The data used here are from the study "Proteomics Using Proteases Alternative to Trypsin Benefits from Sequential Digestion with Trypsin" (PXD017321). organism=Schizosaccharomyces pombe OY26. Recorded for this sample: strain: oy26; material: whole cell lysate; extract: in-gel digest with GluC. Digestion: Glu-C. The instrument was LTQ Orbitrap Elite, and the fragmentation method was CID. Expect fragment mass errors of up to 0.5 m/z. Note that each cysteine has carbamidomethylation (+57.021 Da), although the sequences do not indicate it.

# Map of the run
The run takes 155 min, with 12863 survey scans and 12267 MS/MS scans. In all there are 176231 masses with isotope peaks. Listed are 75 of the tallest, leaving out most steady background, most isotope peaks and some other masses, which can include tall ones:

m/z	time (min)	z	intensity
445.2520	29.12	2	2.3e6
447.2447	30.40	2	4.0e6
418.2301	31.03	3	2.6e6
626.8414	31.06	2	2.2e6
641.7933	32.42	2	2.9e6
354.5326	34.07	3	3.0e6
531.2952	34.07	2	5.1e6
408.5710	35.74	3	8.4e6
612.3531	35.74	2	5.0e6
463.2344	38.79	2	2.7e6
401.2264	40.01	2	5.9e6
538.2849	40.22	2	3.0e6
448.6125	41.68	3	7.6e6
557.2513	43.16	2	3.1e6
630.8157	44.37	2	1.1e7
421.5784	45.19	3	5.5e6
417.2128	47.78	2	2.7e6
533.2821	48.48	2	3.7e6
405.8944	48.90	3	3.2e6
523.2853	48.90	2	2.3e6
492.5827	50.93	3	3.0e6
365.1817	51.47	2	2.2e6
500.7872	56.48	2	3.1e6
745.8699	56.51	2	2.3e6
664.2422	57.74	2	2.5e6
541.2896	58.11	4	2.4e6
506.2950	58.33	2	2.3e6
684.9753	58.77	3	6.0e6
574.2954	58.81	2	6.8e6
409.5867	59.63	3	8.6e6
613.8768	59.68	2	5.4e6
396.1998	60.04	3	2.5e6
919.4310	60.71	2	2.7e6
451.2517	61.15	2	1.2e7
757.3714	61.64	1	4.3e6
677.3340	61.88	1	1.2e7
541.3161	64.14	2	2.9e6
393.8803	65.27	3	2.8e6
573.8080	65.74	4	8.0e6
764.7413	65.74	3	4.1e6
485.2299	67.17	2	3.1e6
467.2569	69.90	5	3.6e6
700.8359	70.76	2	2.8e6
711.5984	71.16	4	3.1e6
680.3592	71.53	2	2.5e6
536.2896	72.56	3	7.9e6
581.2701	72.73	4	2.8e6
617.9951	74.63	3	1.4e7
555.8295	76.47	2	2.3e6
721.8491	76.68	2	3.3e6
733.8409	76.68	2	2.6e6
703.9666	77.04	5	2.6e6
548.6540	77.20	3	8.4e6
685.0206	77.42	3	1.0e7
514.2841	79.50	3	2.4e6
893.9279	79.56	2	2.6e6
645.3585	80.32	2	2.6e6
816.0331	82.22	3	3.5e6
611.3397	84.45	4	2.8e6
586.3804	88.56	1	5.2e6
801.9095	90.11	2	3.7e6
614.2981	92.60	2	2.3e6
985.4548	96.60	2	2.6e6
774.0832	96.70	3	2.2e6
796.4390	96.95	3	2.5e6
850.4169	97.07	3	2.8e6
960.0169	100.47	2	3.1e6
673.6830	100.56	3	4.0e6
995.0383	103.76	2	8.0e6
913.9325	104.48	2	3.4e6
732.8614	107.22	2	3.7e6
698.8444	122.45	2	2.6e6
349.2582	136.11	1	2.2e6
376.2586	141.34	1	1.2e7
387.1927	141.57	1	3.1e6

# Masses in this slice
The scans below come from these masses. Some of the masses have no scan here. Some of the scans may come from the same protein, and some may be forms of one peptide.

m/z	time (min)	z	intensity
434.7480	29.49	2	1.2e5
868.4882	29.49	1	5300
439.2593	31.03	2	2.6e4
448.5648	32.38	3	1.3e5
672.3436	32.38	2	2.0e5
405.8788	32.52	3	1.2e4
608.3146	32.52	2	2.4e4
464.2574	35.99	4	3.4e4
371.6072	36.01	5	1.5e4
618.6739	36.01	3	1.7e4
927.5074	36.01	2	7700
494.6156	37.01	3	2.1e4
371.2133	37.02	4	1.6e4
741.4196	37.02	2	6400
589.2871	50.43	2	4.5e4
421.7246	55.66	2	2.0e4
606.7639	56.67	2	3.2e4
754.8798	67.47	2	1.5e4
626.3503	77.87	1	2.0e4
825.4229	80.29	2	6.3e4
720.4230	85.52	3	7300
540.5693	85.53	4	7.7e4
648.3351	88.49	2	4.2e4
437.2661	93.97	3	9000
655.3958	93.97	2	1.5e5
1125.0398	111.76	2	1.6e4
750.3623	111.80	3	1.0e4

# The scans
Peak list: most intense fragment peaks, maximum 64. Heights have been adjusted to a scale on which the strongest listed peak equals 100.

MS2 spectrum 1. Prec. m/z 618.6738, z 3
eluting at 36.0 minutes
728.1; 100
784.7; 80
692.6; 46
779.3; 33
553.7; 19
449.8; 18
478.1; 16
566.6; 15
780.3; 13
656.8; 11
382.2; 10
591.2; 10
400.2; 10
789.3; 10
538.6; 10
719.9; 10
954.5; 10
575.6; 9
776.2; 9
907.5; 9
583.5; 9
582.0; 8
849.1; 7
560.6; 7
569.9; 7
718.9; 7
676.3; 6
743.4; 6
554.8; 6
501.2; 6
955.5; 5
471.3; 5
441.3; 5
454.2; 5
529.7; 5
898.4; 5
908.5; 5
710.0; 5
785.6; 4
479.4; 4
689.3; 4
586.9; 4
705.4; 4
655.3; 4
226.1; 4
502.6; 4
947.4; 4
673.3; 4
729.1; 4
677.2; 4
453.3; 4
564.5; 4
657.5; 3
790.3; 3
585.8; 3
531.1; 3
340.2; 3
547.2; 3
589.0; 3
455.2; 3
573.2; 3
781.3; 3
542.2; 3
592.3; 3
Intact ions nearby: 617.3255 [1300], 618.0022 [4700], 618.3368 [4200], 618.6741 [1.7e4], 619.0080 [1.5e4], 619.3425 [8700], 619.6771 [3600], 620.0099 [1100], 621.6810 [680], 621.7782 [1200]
Top hit: ASKLAAYNKKSTISSRE
Chance of being right: 99%
Also possible: none found
Protein: Histone H2B-alpha (htb1, P04913)
Annotation: 478.1 -> y4, 591.2 -> y5, 779.3 -> y7, 907.5 -> y8, 575.6 -> y10^2+, 656.8 -> y11^2+, 692.6 -> y12^2+, 728.1 -> y13^2+, 784.7 -> y14^2+, 400.2 -> b4, 471.3 -> b5, 542.2 -> b6, 705.4 -> b7, 947.4 -> b9, 538.6 -> b10^2+, 582.0 -> b11^2+, 776.2 -> b15^2+, 382.2 -> b4-H2O, 592.3 -> y5 isotope, 780.3 -> y7 isotope, 908.5 -> y8 isotope

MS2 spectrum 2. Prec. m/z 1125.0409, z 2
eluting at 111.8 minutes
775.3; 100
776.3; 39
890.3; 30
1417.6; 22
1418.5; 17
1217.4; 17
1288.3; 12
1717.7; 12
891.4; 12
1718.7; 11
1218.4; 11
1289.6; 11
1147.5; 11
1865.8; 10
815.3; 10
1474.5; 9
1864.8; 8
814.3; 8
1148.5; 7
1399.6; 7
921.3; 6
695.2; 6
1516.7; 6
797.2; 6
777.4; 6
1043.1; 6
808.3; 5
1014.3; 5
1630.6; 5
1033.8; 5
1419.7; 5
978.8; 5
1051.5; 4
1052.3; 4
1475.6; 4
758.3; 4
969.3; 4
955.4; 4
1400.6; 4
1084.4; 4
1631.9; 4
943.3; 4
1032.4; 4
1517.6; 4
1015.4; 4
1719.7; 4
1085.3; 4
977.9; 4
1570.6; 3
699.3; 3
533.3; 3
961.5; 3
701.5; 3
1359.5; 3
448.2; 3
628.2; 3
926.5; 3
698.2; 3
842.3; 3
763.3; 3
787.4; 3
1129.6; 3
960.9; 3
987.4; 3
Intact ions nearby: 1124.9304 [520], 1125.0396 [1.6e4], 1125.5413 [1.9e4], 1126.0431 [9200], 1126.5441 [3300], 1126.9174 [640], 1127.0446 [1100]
Top hit: IGTIFSNVEADPDDPNRIFE
Chance of being right: 99%
Also possible: none found
Protein: Uncharacterized J domain-containing protein C4H3.01 (SPAC4H3.01, Q10209)
Annotation: 775.3 -> y6, 890.3 -> y7, 1217.4 -> y10, 1288.3 -> y11, 1417.6 -> y12, 1516.7 -> y13, 1630.6 -> y14, 1717.7 -> y15, 1864.8 -> y16, 961.5 -> b9, 1032.4 -> b10, 1147.5 -> b11, 1359.5 -> b13, 1474.5 -> b14, 758.3 -> y6-NH3, 987.4 -> y8-H2O, 1084.4 -> y9-H2O, 1399.6 -> y12-H2O, 814.3 -> b8-H2O, 815.3 -> b8-NH3, 943.3 -> b9-H2O, 776.3 -> y6 isotope, 891.4 -> y7 isotope, 1148.5 -> b11 isotope, 1218.4 -> y10 isotope, 1418.5 -> y12 isotope, 1475.6 -> b14 isotope, 1517.6 -> y13 isotope, 1718.7 -> y15 isotope, 1865.8 -> y16 isotope

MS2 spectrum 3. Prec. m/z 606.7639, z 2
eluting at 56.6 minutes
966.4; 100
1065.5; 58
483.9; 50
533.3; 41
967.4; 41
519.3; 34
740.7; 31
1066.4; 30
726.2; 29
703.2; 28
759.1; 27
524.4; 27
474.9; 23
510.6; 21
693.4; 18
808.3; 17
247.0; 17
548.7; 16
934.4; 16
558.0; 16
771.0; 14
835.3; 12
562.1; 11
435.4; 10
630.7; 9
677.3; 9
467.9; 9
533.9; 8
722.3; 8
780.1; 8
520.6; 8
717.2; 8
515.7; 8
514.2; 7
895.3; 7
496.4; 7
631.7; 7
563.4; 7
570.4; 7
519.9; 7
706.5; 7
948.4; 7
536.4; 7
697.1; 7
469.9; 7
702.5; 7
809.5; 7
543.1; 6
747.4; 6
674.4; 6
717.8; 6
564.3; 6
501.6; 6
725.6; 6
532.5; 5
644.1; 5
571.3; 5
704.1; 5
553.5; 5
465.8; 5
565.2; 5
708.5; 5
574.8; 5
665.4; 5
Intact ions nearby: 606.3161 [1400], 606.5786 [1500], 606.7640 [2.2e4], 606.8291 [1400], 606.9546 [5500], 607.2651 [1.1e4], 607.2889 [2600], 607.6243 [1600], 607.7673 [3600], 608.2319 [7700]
Top hit: MFREEDSAVE
Chance of being right: 99%
Also possible: none found
Protein: Uncharacterized J domain-containing protein C4H3.01 (SPAC4H3.01, Q10209)
Annotation: 247.0 -> y2, 934.4 -> y8, 467.9 -> y8^2+, 435.4 -> b3, 693.4 -> b5, 808.3 -> b6, 895.3 -> b7, 966.4 -> b8, 483.9 -> b8^2+, 1065.5 -> b9, 533.3 -> b9^2+, 948.4 -> b8-H2O, 665.4 -> a5, 809.5 -> b6 isotope, 967.4 -> b8 isotope, 1066.4 -> b9 isotope

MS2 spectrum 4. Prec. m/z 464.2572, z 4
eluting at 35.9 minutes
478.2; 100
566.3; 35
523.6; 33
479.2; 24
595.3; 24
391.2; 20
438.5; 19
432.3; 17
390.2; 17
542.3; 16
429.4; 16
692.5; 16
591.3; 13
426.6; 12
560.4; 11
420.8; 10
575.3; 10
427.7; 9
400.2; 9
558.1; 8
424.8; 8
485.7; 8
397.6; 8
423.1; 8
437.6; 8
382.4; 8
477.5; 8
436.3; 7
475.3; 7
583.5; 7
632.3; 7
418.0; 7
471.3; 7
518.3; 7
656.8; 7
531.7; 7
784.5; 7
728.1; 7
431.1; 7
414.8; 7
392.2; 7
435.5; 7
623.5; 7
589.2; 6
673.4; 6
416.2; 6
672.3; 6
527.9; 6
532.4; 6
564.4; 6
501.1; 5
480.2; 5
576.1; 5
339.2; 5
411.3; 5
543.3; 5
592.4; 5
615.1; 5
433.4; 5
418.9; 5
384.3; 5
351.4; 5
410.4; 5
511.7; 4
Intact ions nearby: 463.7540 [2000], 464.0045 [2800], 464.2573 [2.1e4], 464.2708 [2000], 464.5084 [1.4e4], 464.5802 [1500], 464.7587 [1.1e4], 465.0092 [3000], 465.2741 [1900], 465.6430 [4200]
The same neutral mass as scan 1, in a different charge state and at about the same time. Recurring here: scan 1's b4, b5, b6, y4, y5, y10^2+ and y12^2+.
Top hit: ASKLAAYNKKSTISSRE
Chance of being right: 99%
Also possible: none found
Protein: Histone H2B-alpha (htb1, P04913)
Annotation: 391.2 -> y3, 478.2 -> y4, 591.3 -> y5, 390.2 -> y7^2+, 575.3 -> y10^2+, 438.5 -> y11^3+, 692.5 -> y12^2+, 523.6 -> y14^3+, 595.3 -> y16^3+, 400.2 -> b4, 471.3 -> b5, 542.3 -> b6, 566.3 -> y15^3+ or y10-H2O^2+, 392.2 -> y3 isotope, 479.2 -> y4 isotope, 543.3 -> b6 isotope, 592.4 -> y5 isotope

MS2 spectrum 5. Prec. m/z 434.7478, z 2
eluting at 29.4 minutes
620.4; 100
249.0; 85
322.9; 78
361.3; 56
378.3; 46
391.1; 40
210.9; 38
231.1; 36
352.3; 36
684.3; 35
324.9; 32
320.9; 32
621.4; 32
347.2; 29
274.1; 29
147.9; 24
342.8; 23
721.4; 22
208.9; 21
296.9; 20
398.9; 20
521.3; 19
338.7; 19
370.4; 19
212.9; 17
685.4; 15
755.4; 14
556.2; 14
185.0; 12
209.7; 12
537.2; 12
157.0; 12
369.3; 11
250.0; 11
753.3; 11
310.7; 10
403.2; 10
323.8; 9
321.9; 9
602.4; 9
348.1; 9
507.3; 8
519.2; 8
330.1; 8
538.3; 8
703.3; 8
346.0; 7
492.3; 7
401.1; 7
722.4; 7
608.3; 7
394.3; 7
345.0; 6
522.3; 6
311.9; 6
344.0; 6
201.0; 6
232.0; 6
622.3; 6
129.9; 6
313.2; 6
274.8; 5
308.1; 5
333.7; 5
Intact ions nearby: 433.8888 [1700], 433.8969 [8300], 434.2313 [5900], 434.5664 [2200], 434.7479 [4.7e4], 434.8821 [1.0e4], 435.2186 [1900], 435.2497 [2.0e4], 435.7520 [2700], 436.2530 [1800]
Top hit: LAKHAVTE
Chance of being right: 99%
Also possible: none found
Protein: Histone H2B-alpha (htb1, P04913)
Annotation: 147.9 -> y1, 249.0 -> y2, 556.2 -> y5, 684.3 -> y6, 342.8 -> y6^2+, 755.4 -> y7, 378.3 -> y7^2+, 185.0 -> b2, 313.2 -> b3, 521.3 -> b5, 620.4 -> b6, 721.4 -> b7, 361.3 -> b7^2+, 330.1 -> y3-H2O, 401.1 -> y4-H2O, 333.7 -> y6-H2O^2+, 602.4 -> b6-H2O, 703.3 -> b7-H2O, 157.0 -> a2, 522.3 -> b5 isotope, 621.4 -> b6 isotope, 685.4 -> y6 isotope, 722.4 -> b7 isotope

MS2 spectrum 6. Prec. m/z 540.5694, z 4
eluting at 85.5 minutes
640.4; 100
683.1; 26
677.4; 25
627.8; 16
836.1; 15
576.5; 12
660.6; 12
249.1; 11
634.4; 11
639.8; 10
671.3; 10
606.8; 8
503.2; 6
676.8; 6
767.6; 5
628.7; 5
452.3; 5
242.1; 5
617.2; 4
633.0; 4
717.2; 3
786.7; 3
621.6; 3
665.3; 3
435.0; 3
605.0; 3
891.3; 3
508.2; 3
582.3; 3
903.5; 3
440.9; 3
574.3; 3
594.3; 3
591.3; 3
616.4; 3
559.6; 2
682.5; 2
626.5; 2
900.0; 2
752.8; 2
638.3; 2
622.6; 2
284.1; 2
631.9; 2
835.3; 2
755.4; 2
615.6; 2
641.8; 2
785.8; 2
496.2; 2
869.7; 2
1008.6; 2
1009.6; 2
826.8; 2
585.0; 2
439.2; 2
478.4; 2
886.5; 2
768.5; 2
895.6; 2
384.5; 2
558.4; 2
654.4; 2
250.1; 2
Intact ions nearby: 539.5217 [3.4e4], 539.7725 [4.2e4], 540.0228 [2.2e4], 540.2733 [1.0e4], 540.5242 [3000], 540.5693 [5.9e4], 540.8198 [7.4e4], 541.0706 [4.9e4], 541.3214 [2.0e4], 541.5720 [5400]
Top hit: IQTAVRLILPGELAKHAVTE
Chance of being right: 99%
Also possible: none found
Protein: Histone H2B-alpha (htb1, P04913)
Annotation: 249.1 -> y2, 755.4 -> y7, 576.5 -> y11^2+, 633.0 -> y12^2+, 606.8 -> y17^3+, 640.4 -> y18^3+, 683.1 -> y19^3+, 242.1 -> b2, 1008.6 -> b9

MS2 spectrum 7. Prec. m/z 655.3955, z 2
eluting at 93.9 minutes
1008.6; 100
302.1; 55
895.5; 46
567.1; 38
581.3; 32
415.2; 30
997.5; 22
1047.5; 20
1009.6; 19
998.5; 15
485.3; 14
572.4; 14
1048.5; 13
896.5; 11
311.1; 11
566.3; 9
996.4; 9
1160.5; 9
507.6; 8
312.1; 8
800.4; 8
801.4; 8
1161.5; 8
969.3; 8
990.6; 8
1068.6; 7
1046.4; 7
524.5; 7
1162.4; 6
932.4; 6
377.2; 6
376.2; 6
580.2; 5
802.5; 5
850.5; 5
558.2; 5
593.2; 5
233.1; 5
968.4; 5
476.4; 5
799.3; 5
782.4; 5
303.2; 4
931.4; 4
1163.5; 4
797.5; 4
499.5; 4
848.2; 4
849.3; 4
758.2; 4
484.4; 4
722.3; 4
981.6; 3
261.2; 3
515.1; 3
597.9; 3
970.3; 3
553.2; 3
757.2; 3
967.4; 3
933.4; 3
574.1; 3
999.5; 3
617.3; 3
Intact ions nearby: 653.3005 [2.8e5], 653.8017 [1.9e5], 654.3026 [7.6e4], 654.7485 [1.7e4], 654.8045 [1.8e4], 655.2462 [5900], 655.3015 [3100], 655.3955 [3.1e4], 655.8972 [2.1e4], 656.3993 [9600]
Top hit: IQTAVRLILPGE
Chance of being right: 99%
Also possible: none found
Protein: Histone H2B-alpha (htb1, P04913)
Annotation: 302.1 -> y3, 415.2 -> y4, 797.5 -> y7, 896.5 -> y8, 484.4 -> y9^2+, 1068.6 -> y10, 782.4 -> b7, 895.5 -> b8, 1008.6 -> b9, 990.6 -> b9-H2O, 485.3 -> a5, 1009.6 -> b9 isotope

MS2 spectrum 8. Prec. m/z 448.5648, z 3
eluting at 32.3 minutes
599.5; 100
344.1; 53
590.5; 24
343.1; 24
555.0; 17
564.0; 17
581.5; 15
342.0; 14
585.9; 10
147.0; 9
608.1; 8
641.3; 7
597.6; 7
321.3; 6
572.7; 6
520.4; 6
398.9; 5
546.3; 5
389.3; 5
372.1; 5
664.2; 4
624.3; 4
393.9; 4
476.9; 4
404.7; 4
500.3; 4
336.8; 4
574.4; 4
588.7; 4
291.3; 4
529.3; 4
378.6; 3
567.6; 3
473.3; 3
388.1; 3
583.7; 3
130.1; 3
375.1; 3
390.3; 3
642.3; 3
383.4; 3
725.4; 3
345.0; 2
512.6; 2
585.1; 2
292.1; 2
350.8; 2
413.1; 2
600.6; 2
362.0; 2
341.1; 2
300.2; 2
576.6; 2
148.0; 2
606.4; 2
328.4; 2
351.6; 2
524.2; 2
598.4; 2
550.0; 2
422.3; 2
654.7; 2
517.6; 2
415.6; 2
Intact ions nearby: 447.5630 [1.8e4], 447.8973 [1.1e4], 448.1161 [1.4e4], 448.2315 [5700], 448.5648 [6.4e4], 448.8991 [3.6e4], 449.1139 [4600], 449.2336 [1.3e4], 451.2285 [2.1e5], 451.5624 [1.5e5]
Top hit: GTKSVTKYSSSAQ
Chance of being right: 99%
Also possible: none found
Protein: Histone H2B-alpha (htb1, P04913)
Annotation: 147.0 -> y1, 473.3 -> b5, 574.4 -> b6, 564.0 -> b11^2+, 599.5 -> b12^2+, 555.0 -> b11-H2O^2+, 590.5 -> b12-H2O^2+, 343.1 -> b7-H2O^2+ or b7-NH3^2+

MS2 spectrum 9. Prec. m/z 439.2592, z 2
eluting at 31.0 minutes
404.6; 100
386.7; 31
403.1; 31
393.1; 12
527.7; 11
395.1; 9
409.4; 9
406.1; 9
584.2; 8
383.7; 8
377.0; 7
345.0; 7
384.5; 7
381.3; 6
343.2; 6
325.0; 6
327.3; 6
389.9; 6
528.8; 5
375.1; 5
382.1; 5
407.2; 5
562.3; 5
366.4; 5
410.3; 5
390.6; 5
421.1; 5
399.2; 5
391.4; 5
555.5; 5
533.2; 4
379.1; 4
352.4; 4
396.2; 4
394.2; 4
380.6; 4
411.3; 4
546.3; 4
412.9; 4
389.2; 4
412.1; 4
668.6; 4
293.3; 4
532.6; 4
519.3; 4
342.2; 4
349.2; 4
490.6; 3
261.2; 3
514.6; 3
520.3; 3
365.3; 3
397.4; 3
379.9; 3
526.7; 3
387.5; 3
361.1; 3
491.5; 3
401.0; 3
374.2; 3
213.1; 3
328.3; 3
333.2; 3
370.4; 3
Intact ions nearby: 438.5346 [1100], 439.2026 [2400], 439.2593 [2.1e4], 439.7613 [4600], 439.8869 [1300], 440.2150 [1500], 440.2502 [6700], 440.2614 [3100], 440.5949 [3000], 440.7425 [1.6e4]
Top hit: no reliable match

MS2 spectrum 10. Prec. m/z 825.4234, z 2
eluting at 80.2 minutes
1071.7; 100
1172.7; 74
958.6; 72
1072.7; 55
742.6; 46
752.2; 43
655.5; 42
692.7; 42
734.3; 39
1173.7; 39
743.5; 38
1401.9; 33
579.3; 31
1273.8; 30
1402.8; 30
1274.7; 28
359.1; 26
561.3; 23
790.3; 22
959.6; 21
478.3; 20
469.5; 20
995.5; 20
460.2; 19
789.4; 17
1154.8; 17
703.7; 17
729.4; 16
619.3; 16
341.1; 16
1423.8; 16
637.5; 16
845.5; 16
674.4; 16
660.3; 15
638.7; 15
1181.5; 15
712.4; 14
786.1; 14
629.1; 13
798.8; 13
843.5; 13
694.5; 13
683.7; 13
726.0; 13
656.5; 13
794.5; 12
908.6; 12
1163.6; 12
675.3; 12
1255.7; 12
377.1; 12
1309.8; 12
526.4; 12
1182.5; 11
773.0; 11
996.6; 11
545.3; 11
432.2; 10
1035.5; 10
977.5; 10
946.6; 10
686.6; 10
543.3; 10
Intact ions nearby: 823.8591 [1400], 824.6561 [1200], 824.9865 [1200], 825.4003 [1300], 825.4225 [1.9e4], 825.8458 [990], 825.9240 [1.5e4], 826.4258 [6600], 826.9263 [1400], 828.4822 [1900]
Top hit: ILNKWSTDLTTQTE
Chance of being right: 99%
Also possible: none found
Protein: Nucleoporin nsp1 (nsp1, Q10168)
Annotation: 377.1 -> y3, 478.3 -> y4, 579.3 -> y5, 908.6 -> y8, 995.5 -> y9, 1181.5 -> y10, 1309.8 -> y11, 1423.8 -> y12, 712.4 -> y12^2+, 469.5 -> b4, 655.5 -> b5, 742.6 -> b6, 843.5 -> b7, 958.6 -> b8, 1071.7 -> b9, 1172.7 -> b10, 1273.8 -> b11, 1401.9 -> b12, 752.2 -> b13^2+, 561.3 -> y5-H2O, 674.4 -> y6-H2O, 789.4 -> y7-H2O, 1163.6 -> y10-H2O, 637.5 -> b5-H2O, 1154.8 -> b10-H2O, 1255.7 -> b11-H2O, 656.5 -> b5 isotope, 959.6 -> b8 isotope, 996.6 -> y9 isotope, 1072.7 -> b9 isotope, 1173.7 -> b10 isotope, 1182.5 -> y10 isotope, 1274.7 -> b11 isotope, 1402.8 -> b12 isotope

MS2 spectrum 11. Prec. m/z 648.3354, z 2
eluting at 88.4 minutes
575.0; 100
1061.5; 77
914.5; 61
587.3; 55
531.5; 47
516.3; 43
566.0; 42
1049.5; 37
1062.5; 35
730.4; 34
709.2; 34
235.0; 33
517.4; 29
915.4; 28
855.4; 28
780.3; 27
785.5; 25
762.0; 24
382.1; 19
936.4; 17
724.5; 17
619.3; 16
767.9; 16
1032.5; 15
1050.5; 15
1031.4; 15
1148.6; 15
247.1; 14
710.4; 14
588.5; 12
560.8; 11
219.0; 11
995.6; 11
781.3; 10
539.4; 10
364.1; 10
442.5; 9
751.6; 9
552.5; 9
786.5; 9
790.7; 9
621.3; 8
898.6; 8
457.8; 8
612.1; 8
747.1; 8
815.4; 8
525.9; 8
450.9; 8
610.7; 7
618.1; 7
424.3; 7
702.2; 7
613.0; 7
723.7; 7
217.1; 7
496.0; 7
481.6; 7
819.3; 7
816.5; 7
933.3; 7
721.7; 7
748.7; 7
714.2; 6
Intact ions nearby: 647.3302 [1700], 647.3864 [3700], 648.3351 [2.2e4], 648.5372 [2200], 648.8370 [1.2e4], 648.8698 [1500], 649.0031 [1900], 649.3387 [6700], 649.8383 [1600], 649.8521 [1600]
Top hit: FVLRAPTEFSE
Chance of being right: 99%
Also possible: none found
Protein: MICOS complex subunit mic19 (mic19, P87150)
Annotation: 235.0 -> y2, 382.1 -> y3, 612.1 -> y5, 709.2 -> y6, 780.3 -> y7, 936.4 -> y8, 1049.5 -> y9, 247.1 -> b2, 516.3 -> b4, 587.3 -> b5, 785.5 -> b7, 914.5 -> b8, 457.8 -> b8^2+, 1061.5 -> b9, 531.5 -> b9^2+, 217.1 -> y2-H2O, 364.1 -> y3-H2O, 1031.4 -> y9-H2O, 1032.5 -> y9-NH3, 566.0 -> y10-H2O^2+ or b10-H2O^2+, 575.0 -> y10^2+ or b10^2+, 1148.6 -> b10 or y10, 710.4 -> y6 isotope, 781.3 -> y7 isotope, 786.5 -> b7 isotope, 915.4 -> b8 isotope, 1050.5 -> y9 isotope, 1062.5 -> b9 isotope

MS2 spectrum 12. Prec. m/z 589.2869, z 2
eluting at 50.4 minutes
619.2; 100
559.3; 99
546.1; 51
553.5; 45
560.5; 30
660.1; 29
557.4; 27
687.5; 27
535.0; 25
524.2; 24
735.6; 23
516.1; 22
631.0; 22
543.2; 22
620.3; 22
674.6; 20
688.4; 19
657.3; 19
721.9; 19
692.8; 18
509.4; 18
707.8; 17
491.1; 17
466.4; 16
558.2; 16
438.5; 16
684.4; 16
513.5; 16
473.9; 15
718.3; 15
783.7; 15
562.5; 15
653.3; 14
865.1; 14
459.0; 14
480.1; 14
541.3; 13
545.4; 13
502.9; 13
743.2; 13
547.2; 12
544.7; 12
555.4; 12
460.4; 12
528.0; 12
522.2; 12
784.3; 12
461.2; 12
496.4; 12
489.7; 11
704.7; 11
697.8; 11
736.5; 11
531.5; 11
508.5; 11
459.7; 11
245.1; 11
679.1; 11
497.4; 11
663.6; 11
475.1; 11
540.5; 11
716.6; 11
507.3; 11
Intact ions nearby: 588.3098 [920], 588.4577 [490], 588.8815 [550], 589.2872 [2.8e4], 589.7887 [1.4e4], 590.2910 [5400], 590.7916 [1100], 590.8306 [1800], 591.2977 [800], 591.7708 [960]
Top hit: not identified

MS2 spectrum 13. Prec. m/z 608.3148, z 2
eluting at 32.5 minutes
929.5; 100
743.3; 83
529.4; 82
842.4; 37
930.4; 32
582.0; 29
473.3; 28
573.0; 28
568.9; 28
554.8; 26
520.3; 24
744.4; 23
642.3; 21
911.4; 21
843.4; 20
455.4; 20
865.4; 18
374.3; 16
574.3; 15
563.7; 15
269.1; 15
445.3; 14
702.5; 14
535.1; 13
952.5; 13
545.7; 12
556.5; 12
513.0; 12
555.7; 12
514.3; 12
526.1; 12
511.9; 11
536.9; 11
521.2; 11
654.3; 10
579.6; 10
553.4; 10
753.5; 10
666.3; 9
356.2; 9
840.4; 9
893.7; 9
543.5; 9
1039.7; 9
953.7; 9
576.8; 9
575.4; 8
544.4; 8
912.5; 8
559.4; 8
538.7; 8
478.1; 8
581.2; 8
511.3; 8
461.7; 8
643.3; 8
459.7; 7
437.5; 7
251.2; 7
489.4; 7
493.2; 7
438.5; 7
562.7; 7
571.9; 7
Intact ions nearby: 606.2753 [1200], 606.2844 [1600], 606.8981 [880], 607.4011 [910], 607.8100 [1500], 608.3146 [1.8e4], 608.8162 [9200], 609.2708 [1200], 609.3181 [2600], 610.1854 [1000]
Top hit: GTKSVTKYSSSA
Chance of being right: 99%
Also possible: none found
Protein: Histone H2B-alpha (htb1, P04913)
Annotation: 514.3 -> y5, 642.3 -> y6, 743.3 -> y7, 842.4 -> y8, 929.5 -> y9, 529.4 -> y10^2+, 374.3 -> b4, 473.3 -> b5, 574.3 -> b6, 702.5 -> b7, 865.4 -> b8, 952.5 -> b9, 911.4 -> y9-H2O, 269.1 -> b3-H2O, 356.2 -> b4-H2O, 445.3 -> a5, 643.3 -> y6 isotope, 744.4 -> y7 isotope, 843.4 -> y8 isotope, 912.5 -> y9-H2O isotope, 930.4 -> y9 isotope, 953.7 -> b9 isotope

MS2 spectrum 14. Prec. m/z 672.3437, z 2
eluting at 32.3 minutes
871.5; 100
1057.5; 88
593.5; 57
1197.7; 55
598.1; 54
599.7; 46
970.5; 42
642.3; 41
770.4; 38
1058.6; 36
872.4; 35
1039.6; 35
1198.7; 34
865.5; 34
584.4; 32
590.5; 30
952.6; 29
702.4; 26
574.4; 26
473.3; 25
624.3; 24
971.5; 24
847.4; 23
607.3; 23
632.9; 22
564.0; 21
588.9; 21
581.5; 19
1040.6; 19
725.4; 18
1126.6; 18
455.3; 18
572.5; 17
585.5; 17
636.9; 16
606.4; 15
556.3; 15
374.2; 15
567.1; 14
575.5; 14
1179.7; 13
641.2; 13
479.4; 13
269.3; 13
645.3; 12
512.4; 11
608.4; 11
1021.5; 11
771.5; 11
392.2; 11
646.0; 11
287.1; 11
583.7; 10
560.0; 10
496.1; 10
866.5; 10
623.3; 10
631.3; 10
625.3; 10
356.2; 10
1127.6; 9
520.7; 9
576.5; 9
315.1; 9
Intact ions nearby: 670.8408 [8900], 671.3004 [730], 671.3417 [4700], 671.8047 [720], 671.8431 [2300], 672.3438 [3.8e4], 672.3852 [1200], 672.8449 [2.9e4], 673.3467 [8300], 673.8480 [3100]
The same neutral mass as scan 8, at another charge and at about the same time. Shared peaks include that scan's b5, b6 and b11^2+.
Top hit: GTKSVTKYSSSAQ
Chance of being right: 99%
Also possible: none found
Protein: Histone H2B-alpha (htb1, P04913)
Annotation: 392.2 -> y4, 479.4 -> y5, 642.3 -> y6, 770.4 -> y7, 871.5 -> y8, 970.5 -> y9, 1057.5 -> y10, 593.5 -> y11^2+, 473.3 -> b5, 574.4 -> b6, 702.4 -> b7, 865.5 -> b8, 952.6 -> b9, 1039.6 -> b10, 1126.6 -> b11, 564.0 -> b11^2+, 1197.7 -> b12, 624.3 -> y6-H2O, 269.3 -> b3-H2O, 455.3 -> b5-H2O, 556.3 -> b6-H2O, 847.4 -> b8-H2O, 1021.5 -> b10-H2O, 1179.7 -> b12-H2O, 287.1 -> b3 or y3-H2O, 374.2 -> b4 or y4-H2O, 771.5 -> y7 isotope, 866.5 -> b8 isotope, 872.4 -> y8 isotope, 971.5 -> y9 isotope, 1040.6 -> b10 isotope, 1058.6 -> y10 isotope, 1127.6 -> b11 isotope, 1198.7 -> b12 isotope

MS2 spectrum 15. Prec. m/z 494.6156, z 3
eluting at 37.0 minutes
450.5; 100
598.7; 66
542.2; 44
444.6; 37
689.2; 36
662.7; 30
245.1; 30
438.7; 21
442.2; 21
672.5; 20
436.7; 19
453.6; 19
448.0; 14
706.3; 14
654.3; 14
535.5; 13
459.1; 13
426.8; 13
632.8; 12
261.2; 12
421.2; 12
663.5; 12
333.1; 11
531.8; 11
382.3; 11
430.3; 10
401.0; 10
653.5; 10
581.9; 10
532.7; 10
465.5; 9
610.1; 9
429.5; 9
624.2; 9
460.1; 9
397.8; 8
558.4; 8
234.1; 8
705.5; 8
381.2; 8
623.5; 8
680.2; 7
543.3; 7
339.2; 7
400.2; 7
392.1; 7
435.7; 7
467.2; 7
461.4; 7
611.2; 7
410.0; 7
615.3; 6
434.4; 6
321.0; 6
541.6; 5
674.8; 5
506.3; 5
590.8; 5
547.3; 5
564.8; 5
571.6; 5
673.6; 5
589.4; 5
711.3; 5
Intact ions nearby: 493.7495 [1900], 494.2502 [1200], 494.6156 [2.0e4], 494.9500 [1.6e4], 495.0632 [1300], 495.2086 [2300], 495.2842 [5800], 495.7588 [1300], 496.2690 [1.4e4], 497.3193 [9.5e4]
Against scan 1, the neutral mass is about 372.17 Da lighter. The peaks in common include that scan's b4, b7 and b11^2+. Shifted by that mass, divided by the ion's charge: that scan's y8 to 535.5 (y5 here), y12^2+ to 506.3 (y9^2+ here), y14^2+ to 598.7 (y11^2+ here).
Top hit: ASKLAAYNKKSTIS
Chance of being right: 99%
Also possible: none found
Protein: Histone H2B-alpha (htb1, P04913)
Annotation: 535.5 -> y5, 506.3 -> y9^2+, 598.7 -> y11^2+, 662.7 -> y12^2+, 706.3 -> y13^2+, 400.2 -> b4, 705.5 -> b7, 581.9 -> b11^2+, 689.2 -> b13^2+, 542.2 -> b6 or y10^2+

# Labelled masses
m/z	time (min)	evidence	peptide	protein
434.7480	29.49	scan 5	LAKHAVTE	htb1
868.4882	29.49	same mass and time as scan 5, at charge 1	LAKHAVTE	htb1
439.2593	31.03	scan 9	no label	-
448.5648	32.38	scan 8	GTKSVTKYSSSAQ	htb1
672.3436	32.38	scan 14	GTKSVTKYSSSAQ	htb1
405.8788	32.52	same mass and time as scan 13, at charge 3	GTKSVTKYSSSA	htb1
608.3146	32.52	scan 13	GTKSVTKYSSSA	htb1
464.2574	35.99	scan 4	ASKLAAYNKKSTISSRE	htb1
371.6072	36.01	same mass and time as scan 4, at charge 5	ASKLAAYNKKSTISSRE	htb1
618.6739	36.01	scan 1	ASKLAAYNKKSTISSRE	htb1
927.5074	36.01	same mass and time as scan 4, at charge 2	ASKLAAYNKKSTISSRE	htb1
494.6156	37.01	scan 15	ASKLAAYNKKSTIS	htb1
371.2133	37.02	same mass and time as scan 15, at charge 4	ASKLAAYNKKSTIS	htb1
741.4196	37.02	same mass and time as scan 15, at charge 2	ASKLAAYNKKSTIS	htb1
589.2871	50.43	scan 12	no label	-
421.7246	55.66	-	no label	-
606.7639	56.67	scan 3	MFREEDSAVE	SPAC4H3.01
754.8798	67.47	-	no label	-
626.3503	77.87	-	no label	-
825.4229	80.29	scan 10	ILNKWSTDLTTQTE	nsp1
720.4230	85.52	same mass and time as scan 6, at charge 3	IQTAVRLILPGELAKHAVTE	htb1
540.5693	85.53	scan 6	IQTAVRLILPGELAKHAVTE	htb1
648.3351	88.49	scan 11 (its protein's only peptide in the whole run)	FVLRAPTEFSE	mic19 (rests on one peptide)
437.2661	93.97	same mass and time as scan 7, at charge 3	IQTAVRLILPGE	htb1
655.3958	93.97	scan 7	IQTAVRLILPGE	htb1
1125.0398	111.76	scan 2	IGTIFSNVEADPDDPNRIFE	SPAC4H3.01
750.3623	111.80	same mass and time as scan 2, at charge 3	IGTIFSNVEADPDDPNRIFE	SPAC4H3.01

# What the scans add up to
- Scans 1, 4, 5, 6, 7, 8, 13, 14 and 15: 7 peptides of Histone H2B-alpha (htb1, P04913). These scans cover residues 77-126 of its 126 residues.
- Scans 2 and 3: 2 peptides of Uncharacterized J domain-containing protein C4H3.01 (SPAC4H3.01, Q10209). These scans cover residues 113-122 and 351-370 of its 392 residues.